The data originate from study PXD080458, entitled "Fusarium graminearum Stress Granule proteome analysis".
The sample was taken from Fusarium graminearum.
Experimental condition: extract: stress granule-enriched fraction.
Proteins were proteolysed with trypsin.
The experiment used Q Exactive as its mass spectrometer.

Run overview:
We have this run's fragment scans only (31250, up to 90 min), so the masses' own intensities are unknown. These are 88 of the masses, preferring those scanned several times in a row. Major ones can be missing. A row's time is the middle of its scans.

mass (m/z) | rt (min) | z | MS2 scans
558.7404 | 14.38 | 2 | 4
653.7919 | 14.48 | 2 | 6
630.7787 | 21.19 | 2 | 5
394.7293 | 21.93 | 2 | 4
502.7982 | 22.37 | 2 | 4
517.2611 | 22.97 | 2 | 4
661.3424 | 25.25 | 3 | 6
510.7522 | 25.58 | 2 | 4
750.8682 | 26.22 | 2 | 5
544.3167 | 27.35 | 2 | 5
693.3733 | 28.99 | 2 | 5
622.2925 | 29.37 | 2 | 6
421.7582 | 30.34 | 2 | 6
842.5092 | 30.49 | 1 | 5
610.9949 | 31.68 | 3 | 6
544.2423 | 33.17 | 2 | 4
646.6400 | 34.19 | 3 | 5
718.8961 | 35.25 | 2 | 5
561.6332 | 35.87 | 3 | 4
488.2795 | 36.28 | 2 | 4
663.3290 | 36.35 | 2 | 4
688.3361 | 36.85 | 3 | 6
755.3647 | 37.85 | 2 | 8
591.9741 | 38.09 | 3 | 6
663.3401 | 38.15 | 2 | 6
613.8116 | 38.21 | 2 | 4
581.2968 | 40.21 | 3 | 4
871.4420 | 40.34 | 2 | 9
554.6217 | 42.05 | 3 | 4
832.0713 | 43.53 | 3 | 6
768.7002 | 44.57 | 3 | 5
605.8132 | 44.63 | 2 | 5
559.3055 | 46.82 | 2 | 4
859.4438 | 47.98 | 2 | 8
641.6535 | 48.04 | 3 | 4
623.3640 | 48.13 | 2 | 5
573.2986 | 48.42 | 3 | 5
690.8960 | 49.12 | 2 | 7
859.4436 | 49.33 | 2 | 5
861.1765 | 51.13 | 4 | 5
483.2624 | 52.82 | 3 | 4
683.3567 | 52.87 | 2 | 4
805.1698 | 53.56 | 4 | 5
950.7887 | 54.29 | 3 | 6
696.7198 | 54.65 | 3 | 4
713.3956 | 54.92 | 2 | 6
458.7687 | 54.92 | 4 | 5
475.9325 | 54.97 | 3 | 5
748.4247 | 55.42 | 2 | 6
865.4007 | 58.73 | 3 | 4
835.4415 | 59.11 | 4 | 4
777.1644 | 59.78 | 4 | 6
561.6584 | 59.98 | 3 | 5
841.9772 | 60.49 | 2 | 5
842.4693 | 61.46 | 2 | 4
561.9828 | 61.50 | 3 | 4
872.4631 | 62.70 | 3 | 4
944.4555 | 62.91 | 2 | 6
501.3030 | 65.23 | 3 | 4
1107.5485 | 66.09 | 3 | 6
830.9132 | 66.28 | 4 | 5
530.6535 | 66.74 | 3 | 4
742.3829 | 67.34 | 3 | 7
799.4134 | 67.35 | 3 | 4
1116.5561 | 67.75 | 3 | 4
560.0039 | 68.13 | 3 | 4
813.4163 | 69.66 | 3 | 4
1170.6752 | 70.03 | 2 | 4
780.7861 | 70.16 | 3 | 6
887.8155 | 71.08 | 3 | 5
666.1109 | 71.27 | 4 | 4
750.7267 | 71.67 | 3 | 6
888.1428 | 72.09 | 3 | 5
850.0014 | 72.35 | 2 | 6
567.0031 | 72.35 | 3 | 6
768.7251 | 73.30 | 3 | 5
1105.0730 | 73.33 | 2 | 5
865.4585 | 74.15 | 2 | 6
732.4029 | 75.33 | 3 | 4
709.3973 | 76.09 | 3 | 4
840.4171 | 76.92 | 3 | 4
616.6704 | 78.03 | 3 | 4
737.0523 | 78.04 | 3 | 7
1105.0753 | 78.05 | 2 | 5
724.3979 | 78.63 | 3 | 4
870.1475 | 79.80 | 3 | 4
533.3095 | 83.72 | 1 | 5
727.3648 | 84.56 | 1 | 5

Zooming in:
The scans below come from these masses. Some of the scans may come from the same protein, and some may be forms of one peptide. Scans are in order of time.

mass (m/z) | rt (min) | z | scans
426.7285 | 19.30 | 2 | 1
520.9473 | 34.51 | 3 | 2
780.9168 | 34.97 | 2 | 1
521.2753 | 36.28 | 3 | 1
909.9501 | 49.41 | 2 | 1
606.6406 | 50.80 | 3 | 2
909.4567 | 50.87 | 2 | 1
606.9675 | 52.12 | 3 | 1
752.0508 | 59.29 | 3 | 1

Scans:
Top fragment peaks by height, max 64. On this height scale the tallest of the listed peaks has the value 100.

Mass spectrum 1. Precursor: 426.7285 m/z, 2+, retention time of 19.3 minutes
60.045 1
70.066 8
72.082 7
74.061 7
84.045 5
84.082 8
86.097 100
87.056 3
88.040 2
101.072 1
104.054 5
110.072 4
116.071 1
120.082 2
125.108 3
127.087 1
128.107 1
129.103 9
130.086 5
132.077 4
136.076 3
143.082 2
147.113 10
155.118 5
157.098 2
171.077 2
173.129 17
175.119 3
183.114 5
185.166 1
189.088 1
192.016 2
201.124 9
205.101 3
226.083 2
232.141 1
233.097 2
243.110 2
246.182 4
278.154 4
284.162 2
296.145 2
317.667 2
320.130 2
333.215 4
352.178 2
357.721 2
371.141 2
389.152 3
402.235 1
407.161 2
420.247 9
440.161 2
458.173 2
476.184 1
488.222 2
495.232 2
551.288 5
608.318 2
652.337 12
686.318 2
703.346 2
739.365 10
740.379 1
Peptide candidates:
#1 LSTMSSVK (very strong)
Source protein: adenosine kinase (FUG_LOCUS245057, A0A4U9ETQ3, Gibberella zeae)
Labelled peaks:
147.113,y1+
246.182,y2+
333.215,y3+
420.247,y4+
551.288,y5+
652.337,y6+
739.365,y7+
201.124,b2+
129.103,y1-H2O+
130.086,y1-NH3+
402.235,y4-H2O+
317.667,y6-H2O++
183.114,b2-H2O+
284.162,b3-H2O+
173.129,a2+
171.077,internal-ST-H2O
189.088,internal-ST
205.101,internal-TM-CO
233.097,internal-TM
320.130,internal-STM
407.161,internal-STMS
60.045,imm. S
72.082,imm. V
74.061,imm. T
84.082,imm. K-NH3
86.097,imm. L/I
104.054,imm. M

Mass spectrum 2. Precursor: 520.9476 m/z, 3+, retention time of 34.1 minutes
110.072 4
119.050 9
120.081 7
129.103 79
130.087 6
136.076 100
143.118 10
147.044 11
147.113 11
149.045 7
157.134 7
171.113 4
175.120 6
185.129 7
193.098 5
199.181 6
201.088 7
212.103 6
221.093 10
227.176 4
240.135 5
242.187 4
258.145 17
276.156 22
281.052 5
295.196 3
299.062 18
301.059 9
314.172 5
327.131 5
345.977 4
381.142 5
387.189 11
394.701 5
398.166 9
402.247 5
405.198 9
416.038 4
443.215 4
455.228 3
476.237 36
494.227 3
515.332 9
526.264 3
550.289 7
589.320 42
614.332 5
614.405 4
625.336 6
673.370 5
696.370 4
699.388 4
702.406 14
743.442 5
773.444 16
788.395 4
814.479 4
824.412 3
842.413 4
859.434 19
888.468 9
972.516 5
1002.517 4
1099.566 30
Peptide candidates:
#1 YGLKPNDAILAEEK (very strong)
Source protein: adenosine kinase (FUG_LOCUS245057, A0A4U9ETQ3, Gibberella zeae)
Labelled peaks:
147.113,y1+
276.156,y2+
405.198,y3+
476.237,y4+
589.320,y5+
702.406,y6+
773.444,y7+
888.468,y8+
1002.517,y9+
1099.566,y10+
550.289,y10++
614.332,y11++
699.388,y13++
221.093,b2+
673.370,b6+
788.395,b7+
394.701,b7++
859.434,b8+
972.516,b9+
129.103,y1-H2O+
130.087,y1-NH3+
258.145,y2-H2O+
387.189,y3-H2O+
842.413,b8-NH3+
193.098,a2+
143.118,internal-GL-CO
157.134,internal-AI-CO
171.113,internal-GL
185.129,internal-AI
199.181,internal-IL-CO
201.088,internal-AE
212.103,internal-PN
227.176,internal-IL
242.187,internal-LK
314.172,internal-LAE
327.131,internal-PND
398.166,internal-PNDA
443.215,internal-LAEE
455.228,internal-KPND
136.076,imm. Y

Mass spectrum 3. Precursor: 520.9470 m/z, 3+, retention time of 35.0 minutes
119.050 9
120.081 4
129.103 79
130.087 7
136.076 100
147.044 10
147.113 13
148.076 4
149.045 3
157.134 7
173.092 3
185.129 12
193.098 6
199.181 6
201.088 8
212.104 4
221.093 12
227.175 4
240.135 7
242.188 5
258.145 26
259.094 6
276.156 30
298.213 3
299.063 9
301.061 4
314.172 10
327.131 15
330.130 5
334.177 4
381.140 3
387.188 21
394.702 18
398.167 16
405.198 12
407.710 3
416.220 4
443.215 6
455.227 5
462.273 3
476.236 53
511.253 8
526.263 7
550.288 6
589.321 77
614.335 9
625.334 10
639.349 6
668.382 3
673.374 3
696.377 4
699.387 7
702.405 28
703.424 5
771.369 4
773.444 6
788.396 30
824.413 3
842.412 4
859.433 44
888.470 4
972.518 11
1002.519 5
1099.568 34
The same precursor as scan 2. Recurring here: scan 2's y6+, y7+, y8+, y9+, y10+, y10++, y11++ and y13++.
Peptide candidates:
#1 YGLKPNDAILAEEK (very strong)
Source protein: adenosine kinase (FUG_LOCUS245057, A0A4U9ETQ3, Gibberella zeae)
Labelled peaks:
147.113,y1+
276.156,y2+
405.198,y3+
476.236,y4+
589.321,y5+
702.405,y6+
773.444,y7+
888.470,y8+
1002.519,y9+
1099.568,y10+
550.288,y10++
614.335,y11++
699.387,y13++
221.093,b2+
334.177,b3+
462.273,b4+
673.374,b6+
788.396,b7+
394.702,b7++
859.433,b8+
972.518,b9+
129.103,y1-H2O+
130.087,y1-NH3+
258.145,y2-H2O+
387.188,y3-H2O+
771.369,b7-NH3+
842.412,b8-NH3+
193.098,a2+
157.134,internal-AI-CO
173.092,internal-AE-CO
185.129,internal-AI
199.181,internal-IL-CO
201.088,internal-AE
212.104,internal-PN
227.175,internal-IL
242.188,internal-LK
259.094,internal-EE
298.213,internal-AIL
314.172,internal-LAE
327.131,internal-PND
330.130,internal-AEE
398.167,internal-PNDA
443.215,internal-LAEE
455.227,internal-KPND
511.253,internal-PNDAI
136.076,imm. Y

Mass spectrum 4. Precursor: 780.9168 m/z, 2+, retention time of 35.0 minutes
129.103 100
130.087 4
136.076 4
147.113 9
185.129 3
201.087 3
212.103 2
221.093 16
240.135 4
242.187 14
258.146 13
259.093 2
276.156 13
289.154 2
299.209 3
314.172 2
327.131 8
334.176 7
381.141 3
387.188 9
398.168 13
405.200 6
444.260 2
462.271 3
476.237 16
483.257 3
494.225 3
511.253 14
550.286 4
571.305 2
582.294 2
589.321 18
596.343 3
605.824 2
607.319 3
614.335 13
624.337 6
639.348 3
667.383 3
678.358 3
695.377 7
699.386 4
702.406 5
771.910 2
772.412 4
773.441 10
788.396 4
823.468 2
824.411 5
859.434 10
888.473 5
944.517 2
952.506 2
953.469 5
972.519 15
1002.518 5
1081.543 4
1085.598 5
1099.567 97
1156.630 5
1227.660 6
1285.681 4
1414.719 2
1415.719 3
The same neutral mass as scan 3, at another charge and at about the same time. The peaks in common include scan 3's y6+, y7+, y8+, y9+, y10+, y10++, y11++ and y13++.
Peptide candidates:
#1 YGLKPNDAILAEEK (very strong)
Source protein: adenosine kinase (FUG_LOCUS245057, A0A4U9ETQ3, Gibberella zeae)
Labelled peaks:
147.113,y1+
276.156,y2+
405.200,y3+
476.237,y4+
589.321,y5+
702.406,y6+
773.441,y7+
888.473,y8+
1002.518,y9+
1099.567,y10+
550.286,y10++
1227.660,y11+
614.335,y11++
699.386,y13++
221.093,b2+
334.176,b3+
462.271,b4+
788.396,b7+
859.434,b8+
972.519,b9+
1085.598,b10+
1156.630,b11+
1285.681,b12+
1414.719,b13+
129.103,y1-H2O+
130.087,y1-NH3+
258.146,y2-H2O+
387.188,y3-H2O+
571.305,y5-H2O+
605.824,y11-NH3++
444.260,b4-H2O+
944.517,a9+
771.910,p-H2O++
772.412,p-NH3++
185.129,internal-AI
201.087,internal-AE
212.103,internal-PN
242.187,internal-LK
259.093,internal-EE
299.209,internal-GLK
314.172,internal-LAE
327.131,internal-PND
398.168,internal-PNDA
511.253,internal-PNDAI
624.337,internal-PNDAIL
136.076,imm. Y
1415.719,b13+ isotope

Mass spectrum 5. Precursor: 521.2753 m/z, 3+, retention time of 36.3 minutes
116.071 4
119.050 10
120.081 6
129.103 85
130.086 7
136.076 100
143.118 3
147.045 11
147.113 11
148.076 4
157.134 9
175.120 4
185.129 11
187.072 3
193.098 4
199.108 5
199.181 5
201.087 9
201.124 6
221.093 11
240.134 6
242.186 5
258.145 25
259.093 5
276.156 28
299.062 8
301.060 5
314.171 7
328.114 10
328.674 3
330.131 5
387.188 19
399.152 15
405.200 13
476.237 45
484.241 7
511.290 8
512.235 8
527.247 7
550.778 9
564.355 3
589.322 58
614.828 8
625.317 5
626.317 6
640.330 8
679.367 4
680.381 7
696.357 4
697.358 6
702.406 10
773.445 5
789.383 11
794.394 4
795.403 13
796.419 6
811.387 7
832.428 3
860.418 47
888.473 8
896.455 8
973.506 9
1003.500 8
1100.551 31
Compared with scan 2, this peptide measures about 0.98 Da heavier. The peaks in common include that scan's y1+, y2+, y3+, y4+, y5+, y6+, y7+ and y8+. Moved by the same mass: scan 2's b7+ to 789.383, b8+ to 860.418, b9+ to 973.506, y9+ to 1003.500, y10+ to 1100.551.
Peptide candidates:
#1 YGLKPN[Deamidated]DAILAEEK (very strong)
Source protein: adenosine kinase (FUG_LOCUS245057, A0A4U9ETQ3, Gibberella zeae)
Labelled peaks:
147.113,y1+
276.156,y2+
405.200,y3+
476.237,y4+
589.322,y5+
702.406,y6+
773.445,y7+
888.473,y8+
1003.500,y9+
1100.551,y10+
550.778,y10++
614.828,y11++
221.093,b2+
789.383,b7+
860.418,b8+
973.506,b9+
129.103,y1-H2O+
130.086,y1-NH3+
258.145,y2-H2O+
387.188,y3-H2O+
328.674,b6-H2O++
193.098,a2+
832.428,a8+
157.134,internal-AI-CO
185.129,internal-AI
187.072,internal-DA
201.087,internal-AE
242.186,internal-LK
259.093,internal-EE
314.171,internal-LAE
328.114,internal-PN[Deamidated]D
330.131,internal-AEE
399.152,internal-PN[Deamidated]DA
512.235,internal-PN[Deamidated]DAI
625.317,internal-PN[Deamidated]DAIL
136.076,imm. Y

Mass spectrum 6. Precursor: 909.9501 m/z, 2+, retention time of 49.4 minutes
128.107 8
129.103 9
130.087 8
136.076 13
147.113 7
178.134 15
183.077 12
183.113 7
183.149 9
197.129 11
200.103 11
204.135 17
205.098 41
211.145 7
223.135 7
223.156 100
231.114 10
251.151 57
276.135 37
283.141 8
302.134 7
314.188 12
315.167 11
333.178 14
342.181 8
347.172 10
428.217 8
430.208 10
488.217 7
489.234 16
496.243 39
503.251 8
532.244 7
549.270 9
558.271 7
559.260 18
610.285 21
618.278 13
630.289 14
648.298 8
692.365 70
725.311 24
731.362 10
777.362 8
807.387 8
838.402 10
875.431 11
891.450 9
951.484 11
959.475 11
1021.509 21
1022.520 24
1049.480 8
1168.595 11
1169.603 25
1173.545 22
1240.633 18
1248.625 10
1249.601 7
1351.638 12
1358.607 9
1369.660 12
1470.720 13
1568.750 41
Peptide candidates:
#1 HIPLYEDLLN[Deamidated]NYDAK (strong)
#2 HIPLYEDLLNN[Deamidated]YDAK (very weak)
Positional isomers that this scan does not fully resolve.
Source protein: adenosine kinase (FUG_LOCUS245057, A0A4U9ETQ3, Gibberella zeae)
Labelled peaks, taking the likeliest candidate:
147.113,y1+
333.178,y3+
496.243,y4+
610.285,y5+
725.311,y6+
838.402,y7+
951.484,y8+
1358.607,y11+
1568.750,y13+
251.151,b2+
129.103,y1-H2O+
130.087,y1-NH3+
315.167,y3-H2O+
1049.480,y9-NH3+
223.156,a2+
503.251,internal-PLYE
618.278,internal-PLYED
731.362,internal-PLYEDL
136.076,imm. Y

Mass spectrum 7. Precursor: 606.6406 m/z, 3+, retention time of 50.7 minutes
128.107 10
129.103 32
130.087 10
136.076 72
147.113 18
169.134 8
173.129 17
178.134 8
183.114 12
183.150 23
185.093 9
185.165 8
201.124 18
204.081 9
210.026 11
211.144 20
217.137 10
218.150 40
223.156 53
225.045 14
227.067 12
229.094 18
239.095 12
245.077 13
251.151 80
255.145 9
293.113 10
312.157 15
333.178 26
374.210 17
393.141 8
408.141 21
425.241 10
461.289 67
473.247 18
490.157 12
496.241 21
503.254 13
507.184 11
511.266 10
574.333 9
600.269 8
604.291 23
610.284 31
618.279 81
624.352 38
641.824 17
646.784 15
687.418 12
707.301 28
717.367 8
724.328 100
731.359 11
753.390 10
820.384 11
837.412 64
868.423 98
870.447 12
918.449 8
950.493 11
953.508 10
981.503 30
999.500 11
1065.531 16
Compared with scan 6, this peptide measures about 0.99 Da lighter. Shared peaks include scan 6's b2+, y1+, y3+, y4+ and y5+. Moved by the same mass: that scan's y6+ to 724.328, y7+ to 837.412, y8+ to 950.493.
Peptide candidates:
#1 HIPLYEDLLNNYDAK (very strong)
Source protein: adenosine kinase (FUG_LOCUS245057, A0A4U9ETQ3, Gibberella zeae)
Labelled peaks:
147.113,y1+
218.150,y2+
333.178,y3+
496.241,y4+
610.284,y5+
724.328,y6+
837.412,y7+
950.493,y8+
1065.531,y9+
251.151,b2+
461.289,b4+
624.352,b5+
753.390,b6+
868.423,b7+
981.503,b8+
129.103,y1-H2O+
130.087,y1-NH3+
201.124,y2-NH3+
707.301,y6-NH3+
820.384,y7-NH3+
223.156,a2+
953.508,a8+
183.150,internal-IP-CO
211.144,internal-IP
227.067,internal-ED-H2O
229.094,internal-NN
245.077,internal-ED
293.113,internal-YE
374.210,internal-PLY
393.141,internal-NYD
408.141,internal-YED
503.254,internal-PLYE
507.184,internal-NNYD
618.279,internal-PLYED
731.359,internal-PLYEDL
136.076,imm. Y
Likely co-fragmented peptide: LMSNPDLMSNLMSNPR/3 at m/z 607.29, with y4+ 473.247, y5+ 604.291, y6+ 717.367, y8+ 918.449

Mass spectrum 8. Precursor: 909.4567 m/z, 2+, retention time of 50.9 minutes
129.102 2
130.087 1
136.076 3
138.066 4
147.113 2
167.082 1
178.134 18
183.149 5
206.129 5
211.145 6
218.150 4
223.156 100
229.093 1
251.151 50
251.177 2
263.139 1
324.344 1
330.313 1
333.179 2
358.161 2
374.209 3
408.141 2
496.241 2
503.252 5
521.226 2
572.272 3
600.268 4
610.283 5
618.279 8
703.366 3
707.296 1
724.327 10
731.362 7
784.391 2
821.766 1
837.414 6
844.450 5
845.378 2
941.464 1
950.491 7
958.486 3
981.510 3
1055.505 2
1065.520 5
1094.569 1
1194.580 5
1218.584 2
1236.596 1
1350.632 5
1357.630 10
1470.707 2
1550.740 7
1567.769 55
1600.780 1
Same neutral mass as scan 7, at another charge and at about the same time. Shared peaks include that scan's y2+, y3+, y4+, y5+, y6+, y7+, y8+ and y9+.
Peptide candidates:
#1 HIPLYEDLLNNYDAK (very strong)
Source protein: adenosine kinase (FUG_LOCUS245057, A0A4U9ETQ3, Gibberella zeae)
Labelled peaks:
147.113,y1+
218.150,y2+
333.179,y3+
496.241,y4+
610.283,y5+
724.327,y6+
837.414,y7+
950.491,y8+
1065.520,y9+
1194.580,y10+
1357.630,y11+
1470.707,y12+
1567.769,y13+
784.391,y13++
251.151,b2+
981.510,b8+
1600.780,b13+
129.102,y1-H2O+
130.087,y1-NH3+
707.296,y6-NH3+
1550.740,y13-NH3+
223.156,a2+
183.149,internal-IP-CO
211.145,internal-IP
229.093,internal-NN
358.161,internal-EDL
374.209,internal-PLY
408.141,internal-YED
503.252,internal-PLYE
521.226,internal-LYED
618.279,internal-PLYED
731.362,internal-PLYEDL
136.076,imm. Y

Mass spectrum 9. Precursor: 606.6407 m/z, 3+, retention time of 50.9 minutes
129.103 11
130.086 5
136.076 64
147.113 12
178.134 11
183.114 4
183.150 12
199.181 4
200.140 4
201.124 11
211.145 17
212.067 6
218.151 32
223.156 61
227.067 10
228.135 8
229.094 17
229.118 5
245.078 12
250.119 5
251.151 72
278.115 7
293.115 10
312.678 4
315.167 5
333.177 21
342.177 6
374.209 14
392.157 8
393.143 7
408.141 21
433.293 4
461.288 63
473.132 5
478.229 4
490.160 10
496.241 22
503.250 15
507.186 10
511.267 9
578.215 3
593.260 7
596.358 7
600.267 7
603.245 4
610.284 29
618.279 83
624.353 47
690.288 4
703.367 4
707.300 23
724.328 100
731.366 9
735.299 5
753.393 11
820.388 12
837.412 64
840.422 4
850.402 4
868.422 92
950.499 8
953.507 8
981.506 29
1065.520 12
Same precursor as scan 7 and at about the same time. The peaks in common include scan 7's y2+, y3+, y4+, y5+, y6+, y7+, y8+ and y9+.
Peptide candidates:
#1 HIPLYEDLLNNYDAK (very strong)
Source protein: adenosine kinase (FUG_LOCUS245057, A0A4U9ETQ3, Gibberella zeae)
Labelled peaks:
147.113,y1+
218.151,y2+
333.177,y3+
496.241,y4+
610.284,y5+
724.328,y6+
837.412,y7+
950.499,y8+
1065.520,y9+
251.151,b2+
461.288,b4+
624.353,b5+
312.678,b5++
753.393,b6+
868.422,b7+
981.506,b8+
129.103,y1-H2O+
130.086,y1-NH3+
200.140,y2-H2O+
201.124,y2-NH3+
315.167,y3-H2O+
478.229,y4-H2O+
593.260,y5-NH3+
707.300,y6-NH3+
820.388,y7-NH3+
223.156,a2+
433.293,a4+
596.358,a5+
840.422,a7+
953.507,a8+
183.150,internal-IP-CO
211.145,internal-IP
227.067,internal-ED-H2O
228.135,internal-LN
229.094,internal-NN
229.118,internal-DL
245.078,internal-ED
250.119,internal-NY-CO
278.115,internal-NY
293.115,internal-YE
342.177,internal-LNN
374.209,internal-PLY
392.157,internal-NNY
393.143,internal-NYD
408.141,internal-YED
503.250,internal-PLYE
507.186,internal-NNYD
618.279,internal-PLYED
731.366,internal-PLYEDL
136.076,imm. Y

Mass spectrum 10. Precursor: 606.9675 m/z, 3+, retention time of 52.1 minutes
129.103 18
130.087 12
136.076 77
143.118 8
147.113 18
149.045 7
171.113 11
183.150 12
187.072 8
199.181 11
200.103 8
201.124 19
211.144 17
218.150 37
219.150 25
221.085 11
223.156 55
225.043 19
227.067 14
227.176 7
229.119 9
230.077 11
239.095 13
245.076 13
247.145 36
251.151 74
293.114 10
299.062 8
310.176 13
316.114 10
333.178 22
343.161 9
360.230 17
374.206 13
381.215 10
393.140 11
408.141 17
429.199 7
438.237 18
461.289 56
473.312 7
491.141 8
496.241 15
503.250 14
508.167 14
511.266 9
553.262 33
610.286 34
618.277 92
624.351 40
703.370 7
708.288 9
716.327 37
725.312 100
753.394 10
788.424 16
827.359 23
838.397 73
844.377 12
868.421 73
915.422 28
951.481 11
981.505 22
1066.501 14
Same neutral mass as scan 6, in a different charge state, but 3 min later. Shared peaks include that scan's b2+, y1+, y3+, y4+, y5+, y6+, y7+ and y8+.
Peptide candidates:
#1 HIPLYEDLLN[Deamidated]NYDAK (strong)
Source protein: adenosine kinase (FUG_LOCUS245057, A0A4U9ETQ3, Gibberella zeae)
Labelled peaks:
147.113,y1+
218.150,y2+
333.178,y3+
496.241,y4+
610.286,y5+
725.312,y6+
838.397,y7+
951.481,y8+
1066.501,y9+
251.151,b2+
461.289,b4+
624.351,b5+
753.394,b6+
868.421,b7+
981.505,b8+
129.103,y1-H2O+
130.087,y1-NH3+
201.124,y2-NH3+
708.288,y6-NH3+
223.156,a2+
183.150,internal-IP-CO
187.072,internal-DA
199.181,internal-LL-CO
211.144,internal-IP
227.067,internal-ED-H2O
227.176,internal-LL
229.119,internal-DL
230.077,internal-N[Deamidated]N
245.076,internal-ED
293.114,internal-YE
343.161,internal-LN[Deamidated]N
374.206,internal-PLY
393.140,internal-N[Deamidated]NY
408.141,internal-YED
503.250,internal-PLYE
508.167,internal-N[Deamidated]NYD
618.277,internal-PLYED
136.076,imm. Y

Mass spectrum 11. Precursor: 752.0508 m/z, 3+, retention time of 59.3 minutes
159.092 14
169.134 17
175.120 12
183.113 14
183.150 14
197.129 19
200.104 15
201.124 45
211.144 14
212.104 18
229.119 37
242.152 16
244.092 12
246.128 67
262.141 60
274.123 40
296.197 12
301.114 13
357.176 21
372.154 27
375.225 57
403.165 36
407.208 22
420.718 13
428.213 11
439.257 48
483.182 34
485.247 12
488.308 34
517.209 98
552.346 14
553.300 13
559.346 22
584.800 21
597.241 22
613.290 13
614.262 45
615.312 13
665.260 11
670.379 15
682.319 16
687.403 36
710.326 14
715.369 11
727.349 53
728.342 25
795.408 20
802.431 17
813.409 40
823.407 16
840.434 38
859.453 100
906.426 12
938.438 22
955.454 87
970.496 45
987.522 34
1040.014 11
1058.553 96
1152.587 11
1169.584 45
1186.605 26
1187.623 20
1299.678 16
Peptide candidates:
#1 C[Carbamidomethyl]LENPLLDIQAQGDQALLDK (very strong)
Source protein: adenosine kinase (FUG_LOCUS245057, A0A4U9ETQ3, Gibberella zeae)
Labelled peaks:
262.141,y2+
375.225,y3+
488.308,y4+
559.346,y5+
687.403,y6+
802.431,y7+
859.453,y8+
987.522,y9+
1058.553,y10+
1186.605,y11+
1299.678,y12+
274.123,b2+
403.165,b3+
517.209,b4+
614.262,b5+
727.349,b6+
840.434,b7+
955.454,b8+
670.379,y6-NH3+
970.496,y9-NH3+
485.247,y9-H2O++
1169.584,y11-NH3+
584.800,y11-H2O++
597.241,b5-NH3+
710.326,b6-NH3+
823.407,b7-NH3+
938.438,b8-NH3+
246.128,a2+
183.150,internal-PL-CO
200.104,internal-QA
201.124,internal-LD-CO
211.144,internal-PL
212.104,internal-NP
229.119,internal-LD
242.152,internal-IQ
244.092,internal-EN
301.114,internal-QGD
357.176,internal-LEN
372.154,internal-AQGD
428.213,internal-DIQA
439.257,internal-PLLD

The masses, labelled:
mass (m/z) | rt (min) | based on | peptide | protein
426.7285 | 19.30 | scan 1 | LSTMSSVK | adenosine kinase (A0A4U9ETQ3)
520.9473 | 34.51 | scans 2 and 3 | YGLKPNDAILAEEK | adenosine kinase (A0A4U9ETQ3)
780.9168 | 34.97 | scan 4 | YGLKPNDAILAEEK | adenosine kinase (A0A4U9ETQ3)
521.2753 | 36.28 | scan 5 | YGLKPN[Deamidated]DAILAEEK | adenosine kinase (A0A4U9ETQ3)
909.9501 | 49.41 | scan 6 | HIPLYEDLLN[Deamidated]NYDAK (site uncertain) | adenosine kinase (A0A4U9ETQ3)
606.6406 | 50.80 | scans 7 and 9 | HIPLYEDLLNNYDAK | adenosine kinase (A0A4U9ETQ3)
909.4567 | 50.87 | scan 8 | HIPLYEDLLNNYDAK | adenosine kinase (A0A4U9ETQ3)
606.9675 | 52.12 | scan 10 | HIPLYEDLLN[Deamidated]NYDAK | adenosine kinase (A0A4U9ETQ3)
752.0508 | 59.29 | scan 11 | C[Carbamidomethyl]LENPLLDIQAQGDQALLDK | adenosine kinase (A0A4U9ETQ3)

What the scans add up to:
- Scans 1, 2, 3, 4, 5, 6, 7, 8, 9, 10 and 11: 4 peptides of adenosine kinase (FUG_LOCUS245057, A0A4U9ETQ3, Gibberella zeae). These scans cover residues 79-86 and 92-140 of its 428 residues.